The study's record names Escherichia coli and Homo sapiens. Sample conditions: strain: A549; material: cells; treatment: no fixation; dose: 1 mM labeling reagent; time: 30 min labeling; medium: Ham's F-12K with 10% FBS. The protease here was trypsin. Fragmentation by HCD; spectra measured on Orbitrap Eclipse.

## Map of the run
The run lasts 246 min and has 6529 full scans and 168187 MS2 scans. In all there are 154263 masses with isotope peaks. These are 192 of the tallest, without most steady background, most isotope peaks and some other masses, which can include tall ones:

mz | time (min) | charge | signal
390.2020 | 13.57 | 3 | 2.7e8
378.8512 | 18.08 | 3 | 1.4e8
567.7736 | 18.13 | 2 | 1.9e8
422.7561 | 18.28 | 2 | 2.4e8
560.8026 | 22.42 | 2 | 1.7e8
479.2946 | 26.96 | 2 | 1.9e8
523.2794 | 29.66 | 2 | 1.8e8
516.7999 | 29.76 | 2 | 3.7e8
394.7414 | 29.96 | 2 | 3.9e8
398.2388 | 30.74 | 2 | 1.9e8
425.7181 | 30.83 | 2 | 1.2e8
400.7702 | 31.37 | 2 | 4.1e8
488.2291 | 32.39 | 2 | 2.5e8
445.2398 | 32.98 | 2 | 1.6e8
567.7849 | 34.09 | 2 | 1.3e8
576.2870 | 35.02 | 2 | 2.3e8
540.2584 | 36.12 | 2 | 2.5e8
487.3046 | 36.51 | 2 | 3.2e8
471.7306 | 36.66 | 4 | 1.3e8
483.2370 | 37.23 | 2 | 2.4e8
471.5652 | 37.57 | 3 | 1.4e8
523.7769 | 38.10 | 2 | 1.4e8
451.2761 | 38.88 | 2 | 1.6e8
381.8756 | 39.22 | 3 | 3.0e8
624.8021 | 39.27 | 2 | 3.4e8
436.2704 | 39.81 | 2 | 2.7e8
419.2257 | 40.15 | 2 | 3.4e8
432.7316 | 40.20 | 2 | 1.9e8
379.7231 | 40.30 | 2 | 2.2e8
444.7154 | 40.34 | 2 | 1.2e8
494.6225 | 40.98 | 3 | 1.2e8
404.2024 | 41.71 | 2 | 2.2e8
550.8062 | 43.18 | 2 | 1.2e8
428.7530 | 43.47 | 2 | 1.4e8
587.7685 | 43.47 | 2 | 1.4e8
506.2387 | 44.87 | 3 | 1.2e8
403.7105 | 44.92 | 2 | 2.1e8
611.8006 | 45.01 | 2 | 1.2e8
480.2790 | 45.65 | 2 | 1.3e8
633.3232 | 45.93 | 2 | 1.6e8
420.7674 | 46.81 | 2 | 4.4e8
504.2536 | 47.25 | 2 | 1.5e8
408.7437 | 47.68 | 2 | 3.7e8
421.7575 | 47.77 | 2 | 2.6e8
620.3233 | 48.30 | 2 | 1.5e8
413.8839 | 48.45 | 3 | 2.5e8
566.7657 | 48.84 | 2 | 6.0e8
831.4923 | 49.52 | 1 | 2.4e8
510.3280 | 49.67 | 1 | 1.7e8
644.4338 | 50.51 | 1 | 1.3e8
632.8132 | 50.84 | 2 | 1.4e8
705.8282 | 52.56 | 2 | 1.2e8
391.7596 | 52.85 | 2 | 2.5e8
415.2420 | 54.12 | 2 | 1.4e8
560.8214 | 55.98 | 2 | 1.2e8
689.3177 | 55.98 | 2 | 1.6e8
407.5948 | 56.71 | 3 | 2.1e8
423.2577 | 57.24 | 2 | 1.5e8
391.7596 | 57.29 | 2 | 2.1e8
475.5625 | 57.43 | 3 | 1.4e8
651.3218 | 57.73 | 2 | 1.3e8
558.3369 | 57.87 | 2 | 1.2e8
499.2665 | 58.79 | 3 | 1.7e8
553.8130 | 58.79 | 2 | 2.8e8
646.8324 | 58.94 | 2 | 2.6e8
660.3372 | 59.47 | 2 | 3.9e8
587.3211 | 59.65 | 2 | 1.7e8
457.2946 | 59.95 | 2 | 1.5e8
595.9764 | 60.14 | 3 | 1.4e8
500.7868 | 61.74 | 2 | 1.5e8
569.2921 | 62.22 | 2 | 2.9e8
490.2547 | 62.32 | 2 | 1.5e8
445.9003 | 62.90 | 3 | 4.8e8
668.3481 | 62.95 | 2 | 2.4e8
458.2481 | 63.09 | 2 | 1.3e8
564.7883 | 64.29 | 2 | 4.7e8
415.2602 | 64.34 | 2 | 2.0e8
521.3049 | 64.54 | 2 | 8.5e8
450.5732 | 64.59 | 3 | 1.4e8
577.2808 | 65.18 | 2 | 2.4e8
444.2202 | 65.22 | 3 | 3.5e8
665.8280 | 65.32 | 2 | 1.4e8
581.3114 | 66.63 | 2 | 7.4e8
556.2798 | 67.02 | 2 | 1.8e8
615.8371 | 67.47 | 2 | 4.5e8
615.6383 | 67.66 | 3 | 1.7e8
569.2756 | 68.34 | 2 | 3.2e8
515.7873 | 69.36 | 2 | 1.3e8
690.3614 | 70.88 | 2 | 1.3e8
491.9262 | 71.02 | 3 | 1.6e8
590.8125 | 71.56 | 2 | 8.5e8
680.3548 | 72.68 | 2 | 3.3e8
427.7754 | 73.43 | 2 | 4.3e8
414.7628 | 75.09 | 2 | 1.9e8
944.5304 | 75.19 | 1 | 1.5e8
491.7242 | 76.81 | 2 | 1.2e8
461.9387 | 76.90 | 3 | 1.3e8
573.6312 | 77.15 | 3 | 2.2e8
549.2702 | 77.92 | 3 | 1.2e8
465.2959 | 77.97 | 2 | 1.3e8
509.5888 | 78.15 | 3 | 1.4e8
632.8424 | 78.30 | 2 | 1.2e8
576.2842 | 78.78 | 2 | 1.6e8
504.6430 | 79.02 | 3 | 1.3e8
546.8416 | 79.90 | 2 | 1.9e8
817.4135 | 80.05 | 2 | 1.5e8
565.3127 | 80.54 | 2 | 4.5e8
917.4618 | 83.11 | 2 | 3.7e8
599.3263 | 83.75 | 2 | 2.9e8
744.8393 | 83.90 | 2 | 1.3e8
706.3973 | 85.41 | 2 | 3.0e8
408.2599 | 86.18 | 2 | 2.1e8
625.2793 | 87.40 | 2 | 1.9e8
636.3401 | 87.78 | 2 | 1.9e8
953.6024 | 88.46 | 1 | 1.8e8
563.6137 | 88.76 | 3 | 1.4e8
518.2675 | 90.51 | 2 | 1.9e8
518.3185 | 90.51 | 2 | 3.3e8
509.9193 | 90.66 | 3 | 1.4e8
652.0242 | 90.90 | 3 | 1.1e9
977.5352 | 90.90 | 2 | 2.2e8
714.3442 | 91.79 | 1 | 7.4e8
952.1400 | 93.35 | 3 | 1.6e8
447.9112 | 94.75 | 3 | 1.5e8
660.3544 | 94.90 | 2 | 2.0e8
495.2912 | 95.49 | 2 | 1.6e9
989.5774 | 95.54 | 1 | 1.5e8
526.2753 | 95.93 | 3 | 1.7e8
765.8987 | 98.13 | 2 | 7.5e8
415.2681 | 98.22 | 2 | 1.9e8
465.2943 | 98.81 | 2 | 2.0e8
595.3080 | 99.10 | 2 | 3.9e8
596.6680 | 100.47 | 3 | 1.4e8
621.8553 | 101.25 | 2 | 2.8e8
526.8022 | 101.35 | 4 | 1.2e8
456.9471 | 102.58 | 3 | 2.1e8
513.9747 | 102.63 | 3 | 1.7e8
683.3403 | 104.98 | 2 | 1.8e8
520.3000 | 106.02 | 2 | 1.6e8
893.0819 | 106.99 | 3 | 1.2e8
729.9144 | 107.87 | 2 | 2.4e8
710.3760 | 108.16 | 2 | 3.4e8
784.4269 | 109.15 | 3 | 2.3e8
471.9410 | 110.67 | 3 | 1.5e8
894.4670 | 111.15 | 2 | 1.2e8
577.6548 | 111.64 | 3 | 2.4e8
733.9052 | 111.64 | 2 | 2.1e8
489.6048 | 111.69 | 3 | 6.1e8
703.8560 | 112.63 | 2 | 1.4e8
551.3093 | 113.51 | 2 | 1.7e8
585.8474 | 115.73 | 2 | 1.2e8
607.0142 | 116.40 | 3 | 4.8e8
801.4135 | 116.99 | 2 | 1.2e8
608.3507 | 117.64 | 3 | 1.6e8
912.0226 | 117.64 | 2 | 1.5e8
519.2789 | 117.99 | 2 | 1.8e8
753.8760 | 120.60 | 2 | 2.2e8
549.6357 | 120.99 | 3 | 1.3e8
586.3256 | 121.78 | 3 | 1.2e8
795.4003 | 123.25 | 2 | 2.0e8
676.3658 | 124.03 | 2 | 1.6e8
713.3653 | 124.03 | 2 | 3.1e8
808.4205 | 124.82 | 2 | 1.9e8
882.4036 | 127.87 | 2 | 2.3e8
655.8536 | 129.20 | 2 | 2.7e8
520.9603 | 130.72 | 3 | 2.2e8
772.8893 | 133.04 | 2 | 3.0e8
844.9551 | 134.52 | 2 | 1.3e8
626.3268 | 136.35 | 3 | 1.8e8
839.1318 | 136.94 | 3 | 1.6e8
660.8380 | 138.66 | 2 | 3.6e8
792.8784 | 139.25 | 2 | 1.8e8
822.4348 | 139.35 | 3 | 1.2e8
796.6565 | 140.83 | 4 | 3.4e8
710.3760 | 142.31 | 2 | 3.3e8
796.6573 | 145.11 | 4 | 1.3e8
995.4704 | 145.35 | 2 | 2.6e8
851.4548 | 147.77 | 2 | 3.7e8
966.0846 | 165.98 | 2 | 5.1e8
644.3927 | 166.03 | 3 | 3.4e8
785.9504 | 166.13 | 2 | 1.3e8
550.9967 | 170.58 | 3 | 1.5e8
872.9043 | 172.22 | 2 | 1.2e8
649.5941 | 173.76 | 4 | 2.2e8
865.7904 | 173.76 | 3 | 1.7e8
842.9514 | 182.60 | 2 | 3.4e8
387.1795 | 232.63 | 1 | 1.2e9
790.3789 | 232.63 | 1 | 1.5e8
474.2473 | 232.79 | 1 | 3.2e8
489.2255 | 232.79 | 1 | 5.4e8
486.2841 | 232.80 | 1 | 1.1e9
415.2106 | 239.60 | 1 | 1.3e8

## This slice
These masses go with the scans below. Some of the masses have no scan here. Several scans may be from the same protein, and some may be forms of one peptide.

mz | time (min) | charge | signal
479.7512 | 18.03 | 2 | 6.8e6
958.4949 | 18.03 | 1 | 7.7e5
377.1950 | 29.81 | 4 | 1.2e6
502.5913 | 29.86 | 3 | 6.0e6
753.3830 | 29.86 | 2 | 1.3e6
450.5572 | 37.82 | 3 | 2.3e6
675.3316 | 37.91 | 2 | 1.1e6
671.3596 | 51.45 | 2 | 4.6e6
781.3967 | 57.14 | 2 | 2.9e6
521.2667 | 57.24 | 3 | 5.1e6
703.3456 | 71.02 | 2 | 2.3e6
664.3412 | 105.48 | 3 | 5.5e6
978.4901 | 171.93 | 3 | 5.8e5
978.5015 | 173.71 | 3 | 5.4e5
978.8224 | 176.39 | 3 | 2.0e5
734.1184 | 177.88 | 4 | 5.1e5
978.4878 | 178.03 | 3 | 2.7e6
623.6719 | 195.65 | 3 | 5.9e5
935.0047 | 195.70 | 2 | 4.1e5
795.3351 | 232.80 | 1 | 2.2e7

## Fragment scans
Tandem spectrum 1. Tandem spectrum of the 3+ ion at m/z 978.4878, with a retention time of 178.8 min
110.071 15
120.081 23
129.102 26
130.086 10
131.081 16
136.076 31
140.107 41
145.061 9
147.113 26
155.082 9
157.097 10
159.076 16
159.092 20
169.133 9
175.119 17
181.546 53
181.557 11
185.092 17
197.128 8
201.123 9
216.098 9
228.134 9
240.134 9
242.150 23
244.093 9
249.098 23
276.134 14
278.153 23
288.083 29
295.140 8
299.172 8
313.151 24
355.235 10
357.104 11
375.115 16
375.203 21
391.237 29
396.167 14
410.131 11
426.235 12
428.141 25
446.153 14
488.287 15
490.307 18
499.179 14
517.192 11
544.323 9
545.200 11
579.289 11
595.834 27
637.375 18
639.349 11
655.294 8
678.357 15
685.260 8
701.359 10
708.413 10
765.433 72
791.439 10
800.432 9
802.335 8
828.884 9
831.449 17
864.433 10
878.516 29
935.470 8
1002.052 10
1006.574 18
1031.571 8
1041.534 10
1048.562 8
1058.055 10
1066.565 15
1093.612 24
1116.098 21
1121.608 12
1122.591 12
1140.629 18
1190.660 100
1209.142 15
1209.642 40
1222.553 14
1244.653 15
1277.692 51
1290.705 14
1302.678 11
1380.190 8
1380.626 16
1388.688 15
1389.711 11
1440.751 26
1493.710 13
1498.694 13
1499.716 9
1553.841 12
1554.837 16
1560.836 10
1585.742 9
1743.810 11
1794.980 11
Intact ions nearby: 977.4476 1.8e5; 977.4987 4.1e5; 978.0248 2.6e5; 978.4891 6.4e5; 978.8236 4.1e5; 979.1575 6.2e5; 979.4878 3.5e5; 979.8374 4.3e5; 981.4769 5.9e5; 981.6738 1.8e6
Interpretation: ASN[+0.9840]GDAWVEAHGK[+56.0262]LYSPSQIGAFVLMK (high)
Source protein: Stress-70 protein, mitochondrial (HSPA9, P38646)
Annotated peaks: y11 (1190.660) | y7 (765.433) | y12 (1277.692) | y21++ isotope (1209.642) | imm(Y) (136.076) | y3 (391.237) | y8 (878.516) | int. N[+0.9840]GD (288.083) | y11++ (595.834) | y13 (1440.751) | y1 (147.113) | y1-H2O (129.102) | b5-H2O (428.141) | int. PSQ (313.151) | y10 (1093.612) | imm(F) (120.081) | int. GK[+56.0262] (242.150) | y2 (278.153) | y20++ (1116.098) | int. GAFV (375.203) | imm(W) (159.092) | y9 (1006.574) | y4 (490.307) | y5 (637.375) | int. SP (185.092) | b13 (1380.626) | int. SN[+0.9840]GD (375.115) | a2 (131.081) | y14 isotope (1554.837) | b2 (159.076) | y21++ (1209.142) | imm(H) (110.071) | y22++ (1244.653) | y19++ (1066.565) | b5 (446.153) | b6-H2O (499.179) | int. GAF (276.134) | b14 (1493.710) | y14 (1553.841) | int. PSQI (426.235) | b6 (517.192) | y16 (1794.980) | b16 (1743.810) | y12++ (639.349) | y18++ (1002.052) | int. GK[+56.0262]L (355.235) | int. SP-CO (157.097) | y6 (708.413) | y19-NH3++ (1058.055) | y1-NH3 (130.086) | int. GDA (244.093) | int. SQ (216.098) | b15++ (828.884) | int. QIG (299.172) | b8 (802.335) | b7-H2O (685.260) | int. PSQ-H2O (295.140)

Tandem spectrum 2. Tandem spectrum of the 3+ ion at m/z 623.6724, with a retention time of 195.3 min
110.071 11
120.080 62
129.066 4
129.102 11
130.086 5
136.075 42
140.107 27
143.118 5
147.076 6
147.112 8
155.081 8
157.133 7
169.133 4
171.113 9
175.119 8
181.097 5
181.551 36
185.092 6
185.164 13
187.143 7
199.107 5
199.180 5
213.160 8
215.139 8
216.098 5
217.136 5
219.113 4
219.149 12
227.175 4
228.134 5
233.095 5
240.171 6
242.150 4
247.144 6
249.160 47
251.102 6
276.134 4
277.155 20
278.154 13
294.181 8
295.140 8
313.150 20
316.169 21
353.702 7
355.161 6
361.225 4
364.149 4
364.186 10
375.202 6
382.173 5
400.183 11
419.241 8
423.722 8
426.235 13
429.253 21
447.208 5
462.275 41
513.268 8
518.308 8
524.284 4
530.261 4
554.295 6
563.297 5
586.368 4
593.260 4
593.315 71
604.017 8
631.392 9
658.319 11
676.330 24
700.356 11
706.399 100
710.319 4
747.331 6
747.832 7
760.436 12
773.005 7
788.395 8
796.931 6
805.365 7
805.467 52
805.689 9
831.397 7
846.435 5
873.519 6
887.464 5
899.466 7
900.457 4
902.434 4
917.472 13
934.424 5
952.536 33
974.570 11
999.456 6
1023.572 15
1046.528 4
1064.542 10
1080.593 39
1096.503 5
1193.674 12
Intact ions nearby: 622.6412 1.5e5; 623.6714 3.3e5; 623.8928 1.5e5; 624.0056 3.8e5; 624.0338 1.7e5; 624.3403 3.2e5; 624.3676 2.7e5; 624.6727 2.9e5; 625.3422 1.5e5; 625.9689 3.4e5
Interpretation: LYSPSQIGAFVLMK[+56.0262]MK (high)
Source protein: Stress-70 protein, mitochondrial (HSPA9, P38646)
Annotated peaks: y5 (706.399) | y4 (593.315) | imm(F) (120.080) | y6 (805.467) | a2 (249.160) | imm(Y) (136.075) | y3 (462.275) | y9 (1080.593) | y7 (952.536) | b6 (676.330) | int. MK[+56.0262] (316.169) | int. LMK[+56.0262] (429.253) | b2 (277.155) | int. PSQ (313.150) | y8 (1023.572) | b9 (917.472) | int. PSQI (426.235) | y2 (278.154) | int. VL-CO (185.164) | int. FV-CO (219.149) | y10 (1193.674) | b6-H2O (658.319) | y1-H2O (129.102) | int. SPSQ (400.183) | b10 (1064.542) | b3 (364.186) | int. IG (171.113) | int. VL (213.160) | int. PSQ-H2O (295.140) | y1 (147.112) | y5++ (353.702) | b9-H2O (899.466) | int. GAFV (375.202) | int. SP (185.092) | int. PSQIGA (554.295) | int. FV (247.144) | int. YS (251.102) | y14++ (796.931) | int. IG-CO (143.118) | int. MK[+56.0262]M (447.208) | y1-NH3 (130.086) | int. SQ (216.098) | b8 (846.435) | b10-H2O (1046.528) | b5-H2O (530.261) | int. AF (219.113) | int. GA (129.066) | int. QI (242.150) | int. GAF (276.134)

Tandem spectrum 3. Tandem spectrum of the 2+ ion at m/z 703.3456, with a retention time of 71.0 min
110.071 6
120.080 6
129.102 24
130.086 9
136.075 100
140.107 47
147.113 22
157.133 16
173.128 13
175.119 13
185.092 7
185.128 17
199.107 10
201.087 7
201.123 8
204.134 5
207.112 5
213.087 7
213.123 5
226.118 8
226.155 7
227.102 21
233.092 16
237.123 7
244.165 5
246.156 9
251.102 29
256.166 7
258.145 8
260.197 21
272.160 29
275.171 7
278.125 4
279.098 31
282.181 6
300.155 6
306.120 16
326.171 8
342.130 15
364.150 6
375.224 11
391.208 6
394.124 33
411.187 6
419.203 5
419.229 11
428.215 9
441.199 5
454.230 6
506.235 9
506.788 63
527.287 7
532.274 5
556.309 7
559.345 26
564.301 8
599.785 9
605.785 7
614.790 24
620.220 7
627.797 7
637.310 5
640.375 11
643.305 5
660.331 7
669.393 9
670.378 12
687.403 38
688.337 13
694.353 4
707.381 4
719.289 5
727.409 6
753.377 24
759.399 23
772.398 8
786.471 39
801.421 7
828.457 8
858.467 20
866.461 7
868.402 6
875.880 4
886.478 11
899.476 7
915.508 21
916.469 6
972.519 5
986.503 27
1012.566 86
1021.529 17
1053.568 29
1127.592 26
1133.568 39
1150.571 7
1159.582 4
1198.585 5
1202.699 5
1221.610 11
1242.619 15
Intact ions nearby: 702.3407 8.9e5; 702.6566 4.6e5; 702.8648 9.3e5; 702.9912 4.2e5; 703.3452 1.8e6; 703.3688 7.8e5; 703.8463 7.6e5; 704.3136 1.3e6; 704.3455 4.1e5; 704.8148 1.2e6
Interpretation: YDDPEVQK[+56.0262]DIK (high)
Source protein: Stress-70 protein, mitochondrial (HSPA9, P38646)
Annotated peaks: imm(Y) (136.075) | y8 (1012.566) | y8++ (506.788) | y6 (786.471) | y5 (687.403) | b3 (394.124) | b2 (279.098) | a2 (251.102) | int. K[+56.0262]D-CO (272.160) | y9 (1127.592) | y4 (559.345) | int. PEVQK[+56.0262]D (753.377) | y1-H2O (129.102) | y1 (147.113) | y2 (260.197) | y7 (915.508) | int. PE (227.102) | y10 (1242.619) | int. DPE (342.130) | y5-NH3 (670.378) | y3 (375.224) | int. PE-CO (199.107) | int. QK[+56.0262]D (428.215) | y1-NH3 (130.086) | y5-H2O (669.393) | int. PEV (326.171) | y9++ (564.301) | b5 (620.220) | int. DP-CO (185.092) | int. DP (213.087) | int. PEVQ (454.230) | int. K[+56.0262]D (300.155) | b6 (719.289) | int. DPEV (441.199)

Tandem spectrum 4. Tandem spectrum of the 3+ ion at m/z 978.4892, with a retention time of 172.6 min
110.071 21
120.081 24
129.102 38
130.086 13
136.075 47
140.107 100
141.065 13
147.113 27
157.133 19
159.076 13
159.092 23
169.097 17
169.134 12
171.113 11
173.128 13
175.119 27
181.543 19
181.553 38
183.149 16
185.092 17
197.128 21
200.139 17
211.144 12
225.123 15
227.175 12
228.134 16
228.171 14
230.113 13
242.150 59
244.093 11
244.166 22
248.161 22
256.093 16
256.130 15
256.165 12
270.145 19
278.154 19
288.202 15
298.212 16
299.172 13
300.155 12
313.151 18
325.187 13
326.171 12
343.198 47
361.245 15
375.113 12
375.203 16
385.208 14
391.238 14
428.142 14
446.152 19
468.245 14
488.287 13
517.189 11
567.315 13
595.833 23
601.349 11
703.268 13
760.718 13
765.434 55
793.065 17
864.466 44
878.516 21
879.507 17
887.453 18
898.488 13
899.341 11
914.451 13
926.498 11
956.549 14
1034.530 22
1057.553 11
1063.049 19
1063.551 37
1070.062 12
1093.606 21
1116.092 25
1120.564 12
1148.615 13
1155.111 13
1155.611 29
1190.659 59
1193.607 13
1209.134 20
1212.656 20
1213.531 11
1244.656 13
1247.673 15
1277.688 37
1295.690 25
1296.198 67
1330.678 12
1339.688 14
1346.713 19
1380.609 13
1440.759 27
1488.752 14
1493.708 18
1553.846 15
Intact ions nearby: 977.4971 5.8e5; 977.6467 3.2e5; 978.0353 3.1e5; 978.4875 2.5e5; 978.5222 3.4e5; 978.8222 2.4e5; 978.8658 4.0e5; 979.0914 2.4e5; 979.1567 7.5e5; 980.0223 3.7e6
Interpretation: ASNGDAWVEAHGK[+57.0215]LYSPSQIGAFVLMK (very low)
Source protein: Stress-70 protein, mitochondrial (HSPA9, P38646), if the peptide is right
Annotated peaks: int. IGA (242.150) | y11 (1190.659) | y7 (765.434) | imm(Y) (136.075) | y1-H2O (129.102) | y12 (1277.688) | y13 (1440.759) | y1 (147.113) | imm(F) (120.081) | y11++ (595.833) | imm(W) (159.092) | imm(H) (110.071) | y8 (878.516) | y10 (1093.606) | y2 (278.154) | b14 (1493.708) | int. PSQ (313.151) | int. GAFV (375.203) | b3-NH3 (256.093) | y14 (1553.846) | y3 (391.238) | b5-NH3 (428.142) | y1-NH3 (130.086) | y16++ (898.488) | b2 (159.076) | int. QIG (299.172) | b13 (1380.609) | b2-H2O (141.065) | int. VEA (300.155) | int. GDA (244.093)

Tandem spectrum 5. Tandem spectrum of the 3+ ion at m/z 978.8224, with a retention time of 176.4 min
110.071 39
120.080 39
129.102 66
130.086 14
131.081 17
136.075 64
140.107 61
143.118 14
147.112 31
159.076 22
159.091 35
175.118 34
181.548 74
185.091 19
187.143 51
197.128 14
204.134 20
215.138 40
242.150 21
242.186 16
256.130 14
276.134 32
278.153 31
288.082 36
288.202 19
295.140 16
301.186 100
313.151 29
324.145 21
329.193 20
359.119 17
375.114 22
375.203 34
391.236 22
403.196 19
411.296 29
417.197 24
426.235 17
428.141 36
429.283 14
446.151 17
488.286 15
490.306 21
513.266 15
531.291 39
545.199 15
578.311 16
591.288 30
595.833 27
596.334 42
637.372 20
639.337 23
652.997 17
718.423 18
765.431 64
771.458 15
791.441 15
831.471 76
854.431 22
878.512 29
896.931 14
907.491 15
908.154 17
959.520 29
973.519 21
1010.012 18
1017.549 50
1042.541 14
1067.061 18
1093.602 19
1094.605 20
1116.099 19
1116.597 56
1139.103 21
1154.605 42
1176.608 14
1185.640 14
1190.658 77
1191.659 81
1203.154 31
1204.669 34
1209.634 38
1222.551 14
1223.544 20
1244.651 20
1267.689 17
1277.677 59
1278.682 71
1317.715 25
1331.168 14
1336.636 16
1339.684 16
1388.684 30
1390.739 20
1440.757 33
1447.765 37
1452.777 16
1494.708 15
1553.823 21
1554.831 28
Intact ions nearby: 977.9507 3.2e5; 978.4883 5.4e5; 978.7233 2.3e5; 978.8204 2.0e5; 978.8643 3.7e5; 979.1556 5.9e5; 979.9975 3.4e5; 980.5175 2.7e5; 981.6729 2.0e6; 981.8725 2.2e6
Relative to scan 1, the neutral mass is about 1.00 Da heavier. Recurring here: scan 1's y7, y8, y10, y11, y11++, y12, y13 and y14. Shifted by that mass: scan 1's b14 to 1494.708.
Interpretation: ASNGDAWVEAHGK[+58.0055]LYSPSQIGAFVLMK (low)
Source protein: Stress-70 protein, mitochondrial (HSPA9, P38646), if the peptide is right
Annotated peaks: y11 isotope (1191.659) | y11 (1190.658) | y12 isotope (1278.682) | y1-H2O (129.102) | y7 (765.431) | imm(Y) (136.075) | y12 (1277.677) | imm(H) (110.071) | imm(F) (120.080) | b5-NH3 (428.141) | imm(W) (159.091) | int. GAFV (375.203) | y13 (1440.757) | int. GAF (276.134) | y2 (278.153) | y1 (147.112) | y25++ (1388.684) | y8 (878.512) | int. PSQ (313.151) | y14 isotope (1554.831) | y11++ (595.833) | b2 (159.076) | y3 (391.236) | y14 (1553.823) | y4 (490.306) | int. IGA (242.150) | y5 (637.372) | y10 isotope (1094.605) | y10 (1093.602) | a2 (131.081) | int. PSQI (426.235) | int. PSQ-H2O (295.140) | b14 (1494.708) | y1-NH3 (130.086)

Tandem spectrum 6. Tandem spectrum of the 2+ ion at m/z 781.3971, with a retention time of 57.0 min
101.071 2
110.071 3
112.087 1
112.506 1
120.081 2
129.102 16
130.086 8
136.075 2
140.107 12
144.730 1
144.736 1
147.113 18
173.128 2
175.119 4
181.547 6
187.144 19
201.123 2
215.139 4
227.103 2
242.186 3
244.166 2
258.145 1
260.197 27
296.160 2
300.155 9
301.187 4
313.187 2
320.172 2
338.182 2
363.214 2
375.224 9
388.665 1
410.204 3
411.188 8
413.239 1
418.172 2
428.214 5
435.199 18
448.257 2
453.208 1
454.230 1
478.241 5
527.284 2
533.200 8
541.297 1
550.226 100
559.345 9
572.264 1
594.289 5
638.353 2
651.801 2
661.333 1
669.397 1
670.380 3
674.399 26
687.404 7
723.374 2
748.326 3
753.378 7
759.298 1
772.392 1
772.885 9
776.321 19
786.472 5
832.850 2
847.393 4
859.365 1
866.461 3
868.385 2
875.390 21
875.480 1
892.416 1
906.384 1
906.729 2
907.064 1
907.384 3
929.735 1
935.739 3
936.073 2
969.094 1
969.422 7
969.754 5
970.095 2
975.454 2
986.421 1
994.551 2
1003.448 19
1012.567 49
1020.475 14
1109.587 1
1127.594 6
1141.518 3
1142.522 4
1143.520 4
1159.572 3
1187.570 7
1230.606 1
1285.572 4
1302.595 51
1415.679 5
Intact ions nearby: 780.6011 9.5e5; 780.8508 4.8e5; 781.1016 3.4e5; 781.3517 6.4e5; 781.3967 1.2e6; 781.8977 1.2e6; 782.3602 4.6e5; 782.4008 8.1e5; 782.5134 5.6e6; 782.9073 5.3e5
Compared with scan 3, this peptide measures about 156.10 Da heavier. Shared peaks include scan 3's y1, y2, y3, y4, y5, y6, y8 and y9. Shifted by that mass: that scan's b2 to 435.199 (b3 here), b3 to 550.226 (b4 here), b5 to 776.321 (b6 here), b6 to 875.390 (b7 here).
Interpretation: RYDDPEVQK[+56.0262]DIK (high)
Source protein: Stress-70 protein, mitochondrial (HSPA9, P38646)
Annotated peaks: b4 (550.226) | b10 (1302.595) | y8 (1012.567) | y2 (260.197) | b7 (875.390) | b8 (1003.448) | b6 (776.321) | y1 (147.113) | b3 (435.199) | y1-H2O (129.102) | int. K[+56.0262]D (300.155) | y3 (375.224) | y4 (559.345) | prec-NH3++ (772.885) | y1-NH3 (130.086) | b4-NH3 (533.200) | b9 (1187.570) | int. PEVQK[+56.0262]D (753.378) | y5 (687.404) | y9 (1127.594) | int. QK[+56.0262]D (428.214) | b11 (1415.679) | b9++ (594.289) | y6 (786.472) | b10-NH3 (1285.572) | a7 (847.393) | a9 (1159.572) | y2-H2O (242.186) | a6 (748.326) | y5-NH3 (670.380) | b2 (320.172) | a8 (975.454) | int. VQK[+56.0262]D (527.284) | b10++ (651.801) | imm(Y) (136.075) | imm(Q) (101.071) | y8-H2O (994.551) | b3-NH3 (418.172) | int. PE (227.103) | int. QK[+56.0262] (313.187) | int. PEVQK[+56.0262] (638.353) | b6-NH3 (759.298) | int. EVQK[+56.0262] (541.297) | int. K[+56.0262]DI (413.239) | int. PEVQ (454.230) | prec-H2O++ (772.392) | y9-H2O (1109.587) | b8-NH3 (986.421) | y5-H2O (669.397) | b6++ (388.665) | imm(R-NH3) (112.087)

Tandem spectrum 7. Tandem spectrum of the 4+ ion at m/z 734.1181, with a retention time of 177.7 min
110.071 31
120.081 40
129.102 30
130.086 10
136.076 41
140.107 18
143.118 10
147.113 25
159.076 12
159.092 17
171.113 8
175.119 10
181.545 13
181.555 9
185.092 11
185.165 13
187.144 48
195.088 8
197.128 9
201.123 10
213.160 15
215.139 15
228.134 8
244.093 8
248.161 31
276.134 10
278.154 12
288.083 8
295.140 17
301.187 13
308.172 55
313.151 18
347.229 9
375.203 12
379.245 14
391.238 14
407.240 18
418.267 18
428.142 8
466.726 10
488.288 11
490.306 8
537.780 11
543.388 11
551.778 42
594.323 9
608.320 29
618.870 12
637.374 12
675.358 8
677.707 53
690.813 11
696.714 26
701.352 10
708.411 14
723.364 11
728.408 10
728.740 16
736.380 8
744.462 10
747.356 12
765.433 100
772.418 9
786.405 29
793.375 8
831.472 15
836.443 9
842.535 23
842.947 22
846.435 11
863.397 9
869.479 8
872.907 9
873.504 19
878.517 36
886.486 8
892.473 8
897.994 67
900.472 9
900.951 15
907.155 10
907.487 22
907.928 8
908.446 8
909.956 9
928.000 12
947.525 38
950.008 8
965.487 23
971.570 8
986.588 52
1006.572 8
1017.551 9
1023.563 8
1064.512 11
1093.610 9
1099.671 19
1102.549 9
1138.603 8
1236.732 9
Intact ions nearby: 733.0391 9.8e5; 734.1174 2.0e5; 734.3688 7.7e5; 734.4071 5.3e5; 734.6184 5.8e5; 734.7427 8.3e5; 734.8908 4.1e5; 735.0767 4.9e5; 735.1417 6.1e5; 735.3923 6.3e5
Interpretation: ASNGDAWVEAHGK[+57.0215]LYSPSQIGAFVLMK (low) or ASNGDAWVEAH[+57.0215]GKLYSPSQIGAFVLMK (very low) or ASNGDAWVE[+57.0215]AHGKLYSPSQIGAFVLMK (very low)
Source protein: Stress-70 protein, mitochondrial (HSPA9, P38646), if the peptide is right
Annotated peaks for the first candidate: y7 (765.433) | imm(Y) (136.076) | imm(F) (120.081) | y8 (878.517) | imm(H) (110.071) | y1-H2O (129.102) | y1 (147.113) | int. PSQ (313.151) | int. PSQ-H2O (295.140) | imm(W) (159.092) | y6 (708.411) | y3 (391.238) | y5 (637.374) | b2 (159.076) | b14++ (747.356) | y2 (278.154) | int. GAFV (375.203) | b13++ (690.813) | y1-NH3 (130.086) | int. GAF (276.134) | b16-H2O++ (863.397) | y10 (1093.610) | y9 (1006.572) | b5-NH3 (428.142) | int. GDA (244.093) | y4 (490.306)

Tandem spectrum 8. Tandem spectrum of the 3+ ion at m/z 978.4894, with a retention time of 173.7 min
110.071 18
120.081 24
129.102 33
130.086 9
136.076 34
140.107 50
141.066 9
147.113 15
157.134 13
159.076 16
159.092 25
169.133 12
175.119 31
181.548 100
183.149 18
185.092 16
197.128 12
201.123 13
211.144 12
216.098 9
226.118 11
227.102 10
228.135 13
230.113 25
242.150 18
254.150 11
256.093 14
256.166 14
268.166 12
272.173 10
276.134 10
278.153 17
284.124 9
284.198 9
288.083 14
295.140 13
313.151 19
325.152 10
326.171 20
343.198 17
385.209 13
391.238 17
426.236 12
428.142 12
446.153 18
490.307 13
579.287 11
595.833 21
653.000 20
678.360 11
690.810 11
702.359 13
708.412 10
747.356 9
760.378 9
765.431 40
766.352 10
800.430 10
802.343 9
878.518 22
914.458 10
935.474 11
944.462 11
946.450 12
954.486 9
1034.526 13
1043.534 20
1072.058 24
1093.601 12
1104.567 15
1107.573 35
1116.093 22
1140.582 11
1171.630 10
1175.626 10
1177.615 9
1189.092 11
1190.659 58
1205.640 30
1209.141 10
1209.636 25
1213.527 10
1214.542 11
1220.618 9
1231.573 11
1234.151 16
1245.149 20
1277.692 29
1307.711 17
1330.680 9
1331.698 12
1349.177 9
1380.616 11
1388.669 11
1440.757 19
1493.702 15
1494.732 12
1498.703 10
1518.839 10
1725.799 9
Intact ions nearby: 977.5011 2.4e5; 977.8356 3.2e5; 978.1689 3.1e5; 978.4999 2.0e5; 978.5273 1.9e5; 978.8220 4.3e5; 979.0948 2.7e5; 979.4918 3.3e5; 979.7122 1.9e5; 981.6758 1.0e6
Same precursor as scan 1, but 5 min earlier. A modification may sit on another residue here, which would move the fragments between the two sites. The peaks in common include scan 1's y6, y7, y8, y10, y11, y11++, y12 and y13.
Interpretation: ASNGDAWVEAHGK[+57.0215]LYSPSQIGAFVLMK (low) or ASNGDAWVEAH[+57.0215]GKLYSPSQIGAFVLMK (very low) or ASNGDAWVE[+57.0215]AHGKLYSPSQIGAFVLMK (very low)
Source protein: Stress-70 protein, mitochondrial (HSPA9, P38646), if the peptide is right
Annotated peaks for the first candidate: y11 (1190.659) | y7 (765.431) | y20-H2O++ (1107.573) | imm(Y) (136.076) | y1-H2O (129.102) | y12 (1277.692) | y21++ (1209.636) | imm(W) (159.092) | imm(F) (120.081) | y8 (878.518) | y11++ (595.833) | y22++ (1245.149) | int. PSQ (313.151) | y13 (1440.757) | int. IGA (242.150) | imm(H) (110.071) | y2 (278.153) | y3 (391.238) | b2 (159.076) | y1 (147.113) | b14 (1493.702) | b3-NH3 (256.093) | int. PSQ-H2O (295.140) | y4 (490.307) | b5-NH3 (428.142) | int. PSQI (426.236) | y10 (1093.601) | b13 (1380.616) | b13++ (690.810) | int. GAF (276.134) | y6 (708.412) | b16-H2O (1725.799) | b14++ (747.356) | y1-NH3 (130.086) | b2-H2O (141.066)

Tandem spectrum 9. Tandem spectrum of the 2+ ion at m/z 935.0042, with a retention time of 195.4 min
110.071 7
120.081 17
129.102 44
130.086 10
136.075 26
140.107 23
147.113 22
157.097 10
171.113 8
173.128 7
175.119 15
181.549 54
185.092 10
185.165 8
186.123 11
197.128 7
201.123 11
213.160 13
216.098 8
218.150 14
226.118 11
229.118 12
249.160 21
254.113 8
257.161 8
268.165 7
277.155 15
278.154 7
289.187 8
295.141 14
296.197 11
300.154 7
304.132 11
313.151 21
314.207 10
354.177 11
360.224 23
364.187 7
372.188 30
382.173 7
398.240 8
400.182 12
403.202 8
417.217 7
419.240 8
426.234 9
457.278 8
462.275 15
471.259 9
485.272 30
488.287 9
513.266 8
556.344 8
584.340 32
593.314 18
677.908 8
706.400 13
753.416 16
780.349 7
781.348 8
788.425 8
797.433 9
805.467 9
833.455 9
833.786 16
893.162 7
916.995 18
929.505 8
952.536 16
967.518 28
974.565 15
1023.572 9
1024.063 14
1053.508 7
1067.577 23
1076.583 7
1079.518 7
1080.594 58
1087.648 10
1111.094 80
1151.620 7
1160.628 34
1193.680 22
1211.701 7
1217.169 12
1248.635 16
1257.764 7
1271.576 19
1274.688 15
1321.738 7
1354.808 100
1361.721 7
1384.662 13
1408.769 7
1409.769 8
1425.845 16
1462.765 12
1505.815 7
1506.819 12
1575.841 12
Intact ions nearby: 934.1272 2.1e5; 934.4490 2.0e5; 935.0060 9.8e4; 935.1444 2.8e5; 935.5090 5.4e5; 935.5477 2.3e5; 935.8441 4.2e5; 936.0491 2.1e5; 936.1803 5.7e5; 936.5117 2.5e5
The same neutral mass as scan 2, at another charge and at about the same time. Recurring here: that scan's y3, y4, y5, y6, y7, y8, y9 and y10.
Interpretation: LYSPSQIGAFVLMK[+56.0262]MK (high)
Source protein: Stress-70 protein, mitochondrial (HSPA9, P38646)
Annotated peaks: y9 (1080.594) | y1-H2O (129.102) | imm(Y) (136.075) | y1 (147.113) | y10 (1193.680) | int. PSQ (313.151) | a2 (249.160) | y4 (593.314) | imm(F) (120.081) | y13++ (753.416) | y7 (952.536) | b2 (277.155) | y3 (462.275) | int. PSQ-H2O (295.141) | y5 (706.400) | y14-NH3 (1575.841) | int. SPSQ (400.182) | y13 isotope (1506.819) | y1-NH3 (130.086) | y6 (805.467) | y8 (1023.572) | int. PSQI (426.234) | y14-NH3++ (788.425) | y12 isotope (1409.769) | y13 (1505.815) | y12 (1408.769) | b3 (364.187) | y11 (1321.738) | y2 (278.154)

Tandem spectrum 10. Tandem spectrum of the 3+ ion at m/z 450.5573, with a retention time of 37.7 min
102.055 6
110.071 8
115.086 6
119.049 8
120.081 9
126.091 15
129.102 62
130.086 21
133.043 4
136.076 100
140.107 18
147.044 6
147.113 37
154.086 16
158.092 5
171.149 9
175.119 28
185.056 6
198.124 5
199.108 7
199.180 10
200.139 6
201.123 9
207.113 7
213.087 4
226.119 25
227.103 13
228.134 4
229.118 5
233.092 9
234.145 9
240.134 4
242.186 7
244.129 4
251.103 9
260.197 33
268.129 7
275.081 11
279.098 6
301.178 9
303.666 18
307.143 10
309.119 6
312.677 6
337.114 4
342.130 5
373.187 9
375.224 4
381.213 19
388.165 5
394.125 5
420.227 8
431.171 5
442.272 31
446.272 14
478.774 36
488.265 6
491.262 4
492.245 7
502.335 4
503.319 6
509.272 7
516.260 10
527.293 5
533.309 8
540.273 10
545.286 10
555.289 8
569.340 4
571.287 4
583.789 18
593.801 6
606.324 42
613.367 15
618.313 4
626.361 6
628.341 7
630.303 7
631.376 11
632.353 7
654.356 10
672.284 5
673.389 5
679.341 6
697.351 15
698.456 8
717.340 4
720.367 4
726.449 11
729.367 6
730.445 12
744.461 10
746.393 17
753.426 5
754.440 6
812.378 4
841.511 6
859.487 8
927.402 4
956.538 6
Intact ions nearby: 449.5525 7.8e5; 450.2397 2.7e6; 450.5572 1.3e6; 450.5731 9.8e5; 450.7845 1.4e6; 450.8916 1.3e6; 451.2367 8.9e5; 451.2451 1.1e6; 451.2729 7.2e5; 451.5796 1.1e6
Relative to scan 3, the neutral mass is about 56.03 Da lighter. Recurring here: that scan's b2, b3, y1, y2 and y3. Shifted by that mass: that scan's y4 to 503.319, y5 to 631.376, y6 to 730.445, y7 to 859.487, y8 to 956.538.
Interpretation: YDDPEVQKDIK (very high)
Source protein: Stress-70 protein, mitochondrial (HSPA9, P38646)
Annotated peaks: imm(Y) (136.076) | y1-H2O (129.102) | y1 (147.113) | y8++ (478.774) | y2 (260.197) | y1-NH3 (130.086) | int. PEVQKD (697.351) | y5-H2O (613.367) | y6 (730.445) | y5 (631.376) | a2 (251.103) | y7 (859.487) | y4 (503.319) | b2 (279.098) | y10++ (593.801) | y8 (956.538) | imm(E) (102.055) | int. DPE (342.130) | b3 (394.125) | y3 (375.224)
Likely interfering peptide: IKNC[+57.0215]LNPQFSK (3+), giving y2 (234.145) | b2 (242.186) | y3 (381.213) | y4 (509.272) | b4 (516.260) | y5 (606.324) | y6 (720.367)

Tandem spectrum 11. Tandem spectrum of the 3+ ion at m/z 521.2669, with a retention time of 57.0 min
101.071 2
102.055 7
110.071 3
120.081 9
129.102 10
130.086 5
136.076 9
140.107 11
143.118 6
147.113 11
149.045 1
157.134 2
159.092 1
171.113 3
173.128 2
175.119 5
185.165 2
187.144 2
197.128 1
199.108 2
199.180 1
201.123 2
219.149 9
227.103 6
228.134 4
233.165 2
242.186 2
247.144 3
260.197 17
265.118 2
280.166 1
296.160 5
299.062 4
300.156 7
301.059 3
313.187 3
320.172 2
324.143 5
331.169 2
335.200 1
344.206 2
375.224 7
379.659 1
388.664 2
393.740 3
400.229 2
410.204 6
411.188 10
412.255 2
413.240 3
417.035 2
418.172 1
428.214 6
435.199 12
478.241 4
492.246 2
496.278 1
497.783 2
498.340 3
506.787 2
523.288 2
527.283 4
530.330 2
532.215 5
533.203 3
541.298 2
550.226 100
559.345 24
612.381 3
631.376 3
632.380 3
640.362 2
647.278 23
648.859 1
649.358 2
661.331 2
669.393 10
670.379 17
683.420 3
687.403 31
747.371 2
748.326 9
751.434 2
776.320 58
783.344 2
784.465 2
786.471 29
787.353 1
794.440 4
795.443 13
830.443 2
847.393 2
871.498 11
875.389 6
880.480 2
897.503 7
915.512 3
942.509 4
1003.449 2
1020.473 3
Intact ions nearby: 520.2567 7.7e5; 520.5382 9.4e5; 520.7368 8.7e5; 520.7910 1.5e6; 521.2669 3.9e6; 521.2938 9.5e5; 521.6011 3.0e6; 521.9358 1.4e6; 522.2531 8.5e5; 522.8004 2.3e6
The same neutral mass as scan 6, in a different charge state and at about the same time. Recurring here: that scan's b7, b8, y1, y2, y3, y4, y5 and y6.
Interpretation: RYDDPEVQK[+56.0262]DIK (high)
Source protein: Stress-70 protein, mitochondrial (HSPA9, P38646)
Annotated peaks: b4 (550.226) | b6 (776.320) | y5 (687.403) | y6 (786.471) | y4 (559.345) | b5 (647.278) | y5-NH3 (670.379) | y2 (260.197) | b3 (435.199) | y1 (147.113) | y5-H2O (669.393) | y1-H2O (129.102) | a6 (748.326) | imm(Y) (136.076) | y3 (375.224) | int. K[+56.0262]D (300.156) | y7-H2O (897.503) | imm(E) (102.055) | int. PE (227.103) | int. QK[+56.0262]D (428.214) | b7 (875.389) | b4-H2O (532.215) | b5++ (324.143) | y1-NH3 (130.086) | int. VQ (228.134) | int. VQK[+56.0262]D (527.283) | y7 (915.512) | y6++ (393.740) | int. K[+56.0262]DI (413.240) | b4-NH3 (533.203) | int. QK[+56.0262] (313.187) | int. EVQK[+56.0262] (541.298) | imm(Q) (101.071) | b8 (1003.449) | b2 (320.172) | a7 (847.393) | int. PE-CO (199.108) | y8++ (506.787) | y8-H2O++ (497.783) | b6++ (388.664) | y2-H2O (242.186) | y5++ (344.206) | int. VQK[+56.0262] (412.255) | b6-H2O++ (379.659) | b3-NH3 (418.172) | y5-H2O++ (335.200)

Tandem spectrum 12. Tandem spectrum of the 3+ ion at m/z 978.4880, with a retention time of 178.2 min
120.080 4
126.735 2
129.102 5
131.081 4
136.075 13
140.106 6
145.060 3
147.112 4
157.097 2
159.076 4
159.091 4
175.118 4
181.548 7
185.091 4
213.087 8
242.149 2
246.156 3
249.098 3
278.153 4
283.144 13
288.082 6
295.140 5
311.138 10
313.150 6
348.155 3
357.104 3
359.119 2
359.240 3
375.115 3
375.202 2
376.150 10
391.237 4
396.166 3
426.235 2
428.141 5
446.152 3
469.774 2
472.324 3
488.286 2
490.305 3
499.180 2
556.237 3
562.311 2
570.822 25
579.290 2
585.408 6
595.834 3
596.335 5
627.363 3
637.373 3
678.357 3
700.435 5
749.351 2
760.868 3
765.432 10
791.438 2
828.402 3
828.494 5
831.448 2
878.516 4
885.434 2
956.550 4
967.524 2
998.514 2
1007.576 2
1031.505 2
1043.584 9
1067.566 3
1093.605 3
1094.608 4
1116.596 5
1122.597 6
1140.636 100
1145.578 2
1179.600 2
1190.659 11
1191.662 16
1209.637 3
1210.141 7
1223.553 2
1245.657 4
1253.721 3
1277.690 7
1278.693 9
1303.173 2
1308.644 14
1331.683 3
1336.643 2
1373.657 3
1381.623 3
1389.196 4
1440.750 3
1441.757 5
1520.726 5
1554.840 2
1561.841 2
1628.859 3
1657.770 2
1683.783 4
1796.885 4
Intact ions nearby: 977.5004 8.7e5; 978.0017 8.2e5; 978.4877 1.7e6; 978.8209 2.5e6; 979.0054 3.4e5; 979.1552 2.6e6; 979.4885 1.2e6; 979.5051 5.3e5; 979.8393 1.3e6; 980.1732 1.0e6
Same precursor as scan 1. A modification may sit on another residue here, which would move the fragments between the two sites. The peaks in common include that scan's y5, y7, y8, y10, y11, y11++, y12 and y13.
Interpretation: ASNGDAWVEAHGK[+57.0215]LYSPSQIGAFVLMK (low) or ASNGDAWVEAH[+57.0215]GKLYSPSQIGAFVLMK (very low) or ASNGDAWVE[+57.0215]AHGKLYSPSQIGAFVLMK (very low)
Source protein: Stress-70 protein, mitochondrial (HSPA9, P38646), if the peptide is right
Annotated peaks for the first candidate: imm(Y) (136.075) | y11 (1190.659) | y7 (765.432) | y12 isotope (1278.693) | y21++ isotope (1210.141) | y12 (1277.690) | y1-H2O (129.102) | y13 isotope (1441.757) | y20++ (1116.596) | b5-NH3 (428.141) | y2 (278.153) | y3 (391.237) | y1 (147.112) | imm(F) (120.080) | b2 (159.076) | y8 (878.516) | imm(W) (159.091) | a2 (131.081) | y10 isotope (1094.608) | y4 (490.305) | y13 (1440.750) | y21++ (1209.637) | y11++ (595.834) | y5 (637.373) | y10 (1093.605) | b6-NH3 (499.180)

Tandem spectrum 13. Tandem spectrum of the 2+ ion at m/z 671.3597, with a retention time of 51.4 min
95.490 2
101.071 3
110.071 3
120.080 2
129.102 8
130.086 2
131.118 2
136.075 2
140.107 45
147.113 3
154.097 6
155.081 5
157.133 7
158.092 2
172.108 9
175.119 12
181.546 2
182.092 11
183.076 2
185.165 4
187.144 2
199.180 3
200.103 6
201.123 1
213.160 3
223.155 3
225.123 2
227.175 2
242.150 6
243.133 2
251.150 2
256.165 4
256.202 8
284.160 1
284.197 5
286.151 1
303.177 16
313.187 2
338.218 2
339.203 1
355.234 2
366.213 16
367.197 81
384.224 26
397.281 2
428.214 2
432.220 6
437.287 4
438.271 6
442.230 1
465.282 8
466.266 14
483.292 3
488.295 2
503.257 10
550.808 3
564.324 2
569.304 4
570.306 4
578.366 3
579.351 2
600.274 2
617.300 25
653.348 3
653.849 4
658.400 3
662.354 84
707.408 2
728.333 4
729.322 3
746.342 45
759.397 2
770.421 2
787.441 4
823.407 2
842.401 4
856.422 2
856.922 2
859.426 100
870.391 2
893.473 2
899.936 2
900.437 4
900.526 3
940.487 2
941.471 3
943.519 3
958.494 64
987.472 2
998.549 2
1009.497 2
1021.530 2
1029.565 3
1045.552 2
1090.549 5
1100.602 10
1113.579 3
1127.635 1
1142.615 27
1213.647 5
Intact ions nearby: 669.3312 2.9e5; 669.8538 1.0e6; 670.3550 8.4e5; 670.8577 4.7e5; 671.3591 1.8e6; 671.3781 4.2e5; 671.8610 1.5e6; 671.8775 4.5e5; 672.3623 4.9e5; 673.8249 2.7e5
Interpretation: QAK[+56.0262]VLENAEGAR (high)
Source protein: Stress-70 protein, mitochondrial (HSPA9, P38646)
Annotated peaks: y8 (859.426) | prec-H2O++ (662.354) | b3-NH3 (367.197) | y9 (958.494) | y7 (746.342) | y10 (1142.615) | b3 (384.224) | y6 (617.300) | y3 (303.177) | b3-H2O (366.213) | b4-NH3 (466.266) | y1 (175.119) | b2-H2O (182.092) | y5 (503.257) | a2 (172.108) | int. K[+56.0262]V-CO (256.202) | b4-H2O (465.282) | b2 (200.103) | y4 (432.220) | int. K[+56.0262]V (284.197) | y11 (1213.647) | int. AK[+56.0262] (256.165) | y8-NH3 (842.401) | int. VL-CO (185.165) | y7-H2O (728.333) | y7-NH3 (729.322) | b5-H2O (578.366) | a1 (101.071) | b4 (483.292) | int. VL (213.160) | y9-NH3 (941.471) | b2-NH3 (183.076) | b6-H2O (707.408) | int. AK[+56.0262]V (355.234) | y6-NH3 (600.274) | b5-NH3 (579.351) | y9-H2O (940.487) | b9-H2O (1021.530) | y1-NH3 (158.092) | int. LE (243.133) | b8-NH3 (893.473) | int. K[+56.0262]VL (397.281) | int. LENA (428.214) | int. LE-H2O (225.123) | y3-NH3 (286.151)

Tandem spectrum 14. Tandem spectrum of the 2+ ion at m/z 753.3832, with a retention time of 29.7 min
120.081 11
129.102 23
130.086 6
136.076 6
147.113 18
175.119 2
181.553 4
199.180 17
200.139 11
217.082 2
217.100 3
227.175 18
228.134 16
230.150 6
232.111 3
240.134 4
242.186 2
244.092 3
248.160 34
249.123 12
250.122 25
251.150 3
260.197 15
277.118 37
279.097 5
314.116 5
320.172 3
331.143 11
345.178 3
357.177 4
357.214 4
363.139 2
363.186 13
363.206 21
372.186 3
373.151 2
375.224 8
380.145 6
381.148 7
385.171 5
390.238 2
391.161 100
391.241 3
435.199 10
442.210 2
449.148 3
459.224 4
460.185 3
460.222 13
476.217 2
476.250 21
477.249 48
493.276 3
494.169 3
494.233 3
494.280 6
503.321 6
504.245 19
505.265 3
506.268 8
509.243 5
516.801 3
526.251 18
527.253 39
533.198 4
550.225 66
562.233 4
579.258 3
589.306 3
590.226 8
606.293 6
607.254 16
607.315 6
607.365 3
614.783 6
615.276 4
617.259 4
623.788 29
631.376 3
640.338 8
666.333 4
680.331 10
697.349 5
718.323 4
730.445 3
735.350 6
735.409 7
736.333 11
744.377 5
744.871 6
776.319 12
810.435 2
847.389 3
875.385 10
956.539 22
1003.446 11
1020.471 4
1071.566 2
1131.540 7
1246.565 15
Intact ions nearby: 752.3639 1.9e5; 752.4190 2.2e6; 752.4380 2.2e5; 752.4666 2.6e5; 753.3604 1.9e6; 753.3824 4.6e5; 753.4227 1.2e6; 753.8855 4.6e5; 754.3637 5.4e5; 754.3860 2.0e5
Compared with scan 11, this peptide measures about 56.03 Da lighter. Recurring here: scan 11's b3, b4, b6, b7, b8, y1, y2 and y3. Shifted by that mass: that scan's y4 to 503.321, y5 to 631.376, y6 to 730.445.
Interpretation: RYDDPEVQKDIK (very high)
Source protein: Stress-70 protein, mitochondrial (HSPA9, P38646)
Annotated peaks: b4 (550.225) | b10++ (623.788) | y1-H2O (129.102) | y8 (956.539) | y1 (147.113) | y2 (260.197) | b10 (1246.565) | b6 (776.319) | b8 (1003.446) | b7 (875.385) | b3 (435.199) | b11++ (680.331) | y3 (375.224) | b9 (1131.540) | prec-NH3++ (744.871) | y4 (503.321) | b10-H2O++ (614.783) | y1-NH3 (130.086) | imm(Y) (136.076) | prec-H2O++ (744.377) | int. PEVQKD (697.349) | b4-NH3 (533.198) | b10-NH3++ (615.276) | y11-H2O++ (666.333) | y3-H2O (357.214) | int. EVQ (357.177) | a7 (847.389) | y6 (730.445) | int. QKD (372.186) | b2 (320.172) | y5 (631.376) | y2-H2O (242.186) | y9 (1071.566)

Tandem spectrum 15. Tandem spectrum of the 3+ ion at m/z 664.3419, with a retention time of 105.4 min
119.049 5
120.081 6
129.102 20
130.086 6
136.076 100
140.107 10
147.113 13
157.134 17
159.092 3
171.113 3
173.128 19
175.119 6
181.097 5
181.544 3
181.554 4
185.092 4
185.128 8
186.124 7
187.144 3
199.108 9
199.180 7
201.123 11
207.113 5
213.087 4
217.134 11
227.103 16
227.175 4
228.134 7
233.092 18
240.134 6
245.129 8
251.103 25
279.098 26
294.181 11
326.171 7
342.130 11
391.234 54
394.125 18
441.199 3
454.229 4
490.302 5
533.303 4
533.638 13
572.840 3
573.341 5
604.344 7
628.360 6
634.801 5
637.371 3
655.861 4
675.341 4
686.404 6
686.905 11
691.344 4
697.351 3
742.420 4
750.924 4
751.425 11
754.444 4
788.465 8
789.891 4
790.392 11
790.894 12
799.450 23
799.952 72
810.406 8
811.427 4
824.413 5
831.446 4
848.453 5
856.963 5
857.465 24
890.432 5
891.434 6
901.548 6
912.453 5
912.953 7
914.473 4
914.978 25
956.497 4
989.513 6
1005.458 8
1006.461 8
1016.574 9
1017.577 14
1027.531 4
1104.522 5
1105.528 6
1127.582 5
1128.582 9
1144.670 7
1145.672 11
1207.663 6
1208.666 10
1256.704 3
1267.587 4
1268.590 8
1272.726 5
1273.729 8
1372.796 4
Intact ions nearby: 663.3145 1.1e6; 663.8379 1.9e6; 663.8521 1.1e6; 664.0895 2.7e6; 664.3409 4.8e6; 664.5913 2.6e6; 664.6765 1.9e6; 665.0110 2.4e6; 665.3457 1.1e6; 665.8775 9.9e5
Relative to scan 3, the neutral mass is about 585.33 Da heavier. Recurring here: scan 3's b2, b3 and y1. Shifted by that mass, divided by the ion's charge: scan 3's y4 to 1144.670 (y9 here), y5 to 1272.726 (y10 here), y8++ to 799.450 (y13++ here), y9++ to 856.963 (y14++ here).
Interpretation: YDDPEVQKDIK[+56.0262]NVPFK (high)
Source protein: Stress-70 protein, mitochondrial (HSPA9, P38646)
Annotated peaks: imm(Y) (136.076) | y3 (391.234) | b2 (279.098) | a2 (251.103) | y13++ (799.450) | y1-H2O (129.102) | b3 (394.125) | y1 (147.113) | y2 (294.181) | int. DPE (342.130) | y8 (1016.574) | y10 isotope (1273.729) | y6 (788.465) | int. PEV (326.171) | y9 (1144.670) | y5 (604.344) | y11++ (686.404) | y1-NH3 (130.086) | imm(F) (120.081) | y10-NH3++ (628.360) | y7 (901.548) | y10 (1272.726) | y4 (490.302) | y14-NH3++ (848.453) | y14++ (856.963) | int. PEVQ (454.229) | y12++ (750.924) | y13+++ (533.303) | y15++ (914.473) | int. PEVQKD (697.351) | int. DPEV (441.199) | y9++ (572.840)

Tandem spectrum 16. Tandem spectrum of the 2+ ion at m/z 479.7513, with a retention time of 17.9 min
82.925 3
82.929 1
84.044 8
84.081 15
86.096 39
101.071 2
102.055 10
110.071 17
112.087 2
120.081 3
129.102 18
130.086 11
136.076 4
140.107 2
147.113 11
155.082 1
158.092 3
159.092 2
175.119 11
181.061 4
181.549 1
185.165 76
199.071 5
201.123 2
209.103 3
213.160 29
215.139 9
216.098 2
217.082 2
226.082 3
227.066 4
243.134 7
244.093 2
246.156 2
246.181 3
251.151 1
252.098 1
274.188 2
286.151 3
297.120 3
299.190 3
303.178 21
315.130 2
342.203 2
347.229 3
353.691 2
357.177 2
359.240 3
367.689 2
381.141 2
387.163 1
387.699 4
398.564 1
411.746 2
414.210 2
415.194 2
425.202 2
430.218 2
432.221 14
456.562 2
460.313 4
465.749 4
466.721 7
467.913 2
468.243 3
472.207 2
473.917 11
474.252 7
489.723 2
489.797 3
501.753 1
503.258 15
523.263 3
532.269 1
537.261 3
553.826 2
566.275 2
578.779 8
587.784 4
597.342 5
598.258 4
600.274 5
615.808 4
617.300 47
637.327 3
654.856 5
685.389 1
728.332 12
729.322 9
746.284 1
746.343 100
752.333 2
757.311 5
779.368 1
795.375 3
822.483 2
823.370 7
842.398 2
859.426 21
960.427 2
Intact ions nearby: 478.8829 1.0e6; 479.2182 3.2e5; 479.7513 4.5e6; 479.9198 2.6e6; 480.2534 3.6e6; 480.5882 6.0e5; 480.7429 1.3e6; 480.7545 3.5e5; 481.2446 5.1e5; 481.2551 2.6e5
Compared with scan 13, the neutral mass is about 383.22 Da lighter. The peaks in common include scan 13's y1, y3, y4, y5, y6, y7 and y8.
Interpretation: VLENAEGAR (very high)
Source protein: Stress-70 protein, mitochondrial (HSPA9, P38646)
Annotated peaks: y7 (746.343) | a2 (185.165) | y6 (617.300) | imm(L/I) (86.096) | b2 (213.160) | y8 (859.426) | y3 (303.178) | y5 (503.258) | y4 (432.221) | y7-H2O (728.332) | y1 (175.119) | imm(E) (102.055) | int. LE-CO (215.139) | y7-NH3 (729.322) | imm(E-H2O) (84.044) | int. LE (243.134) | y6-NH3 (600.274) | int. ENA-H2O (297.120) | y1-NH3 (158.092) | y3-NH3 (286.151) | int. EN-H2O (226.082) | b3 (342.203) | y4-H2O (414.210) | y8++ (430.218) | imm(R-NH3) (112.087) | y2 (246.156) | int. ENA (315.130) | int. LEN (357.177) | int. EN (244.093) | int. EN-CO (216.098) | y8-NH3 (842.398) | y4-NH3 (415.194)

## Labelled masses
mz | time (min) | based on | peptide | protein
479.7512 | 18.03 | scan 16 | VLENAEGAR | HSPA9
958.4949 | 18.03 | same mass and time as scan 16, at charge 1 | VLENAEGAR | HSPA9
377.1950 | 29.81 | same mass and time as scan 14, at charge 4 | RYDDPEVQKDIK | HSPA9
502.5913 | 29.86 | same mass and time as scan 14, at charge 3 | RYDDPEVQKDIK | HSPA9
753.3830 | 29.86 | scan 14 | RYDDPEVQKDIK | HSPA9
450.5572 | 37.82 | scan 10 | YDDPEVQKDIK | HSPA9
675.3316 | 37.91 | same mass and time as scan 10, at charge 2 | YDDPEVQKDIK | HSPA9
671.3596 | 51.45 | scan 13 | QAK[+56.0262]VLENAEGAR | HSPA9
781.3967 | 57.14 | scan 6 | RYDDPEVQK[+56.0262]DIK | HSPA9
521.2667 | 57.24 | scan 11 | RYDDPEVQK[+56.0262]DIK | HSPA9
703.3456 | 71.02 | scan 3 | YDDPEVQK[+56.0262]DIK | HSPA9
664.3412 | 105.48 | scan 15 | YDDPEVQKDIK[+56.0262]NVPFK | HSPA9
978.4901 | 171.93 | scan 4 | ASNGDAWVEAHGK[+57.0215]LYSPSQIGAFVLMK (only a guess) | HSPA9, if the peptide is right
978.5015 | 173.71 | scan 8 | ASNGDAWVEAHGK[+57.0215]LYSPSQIGAFVLMK (uncertain) | HSPA9, if the peptide is right
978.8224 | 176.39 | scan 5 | ASNGDAWVEAHGK[+58.0055]LYSPSQIGAFVLMK (uncertain) | HSPA9, if the peptide is right
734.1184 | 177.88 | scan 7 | ASNGDAWVEAHGK[+57.0215]LYSPSQIGAFVLMK (only a guess) | HSPA9, if the peptide is right
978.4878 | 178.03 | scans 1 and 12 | ASN[+0.9840]GDAWVEAHGK[+56.0262]LYSPSQIGAFVLMK | HSPA9
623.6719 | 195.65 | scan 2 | LYSPSQIGAFVLMK[+56.0262]MK | HSPA9
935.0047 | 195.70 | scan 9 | LYSPSQIGAFVLMK[+56.0262]MK | HSPA9
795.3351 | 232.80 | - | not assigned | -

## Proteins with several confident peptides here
- Scans 1, 2, 3, 6, 9, 10, 11, 13, 14, 15 and 16: 7 peptides of Stress-70 protein, mitochondrial (HSPA9, P38646). These scans cover residues 74-85, 127-143 and 147-175 of its 679 residues. Scans 4, 5, 7, 8 and 12 may belong here too.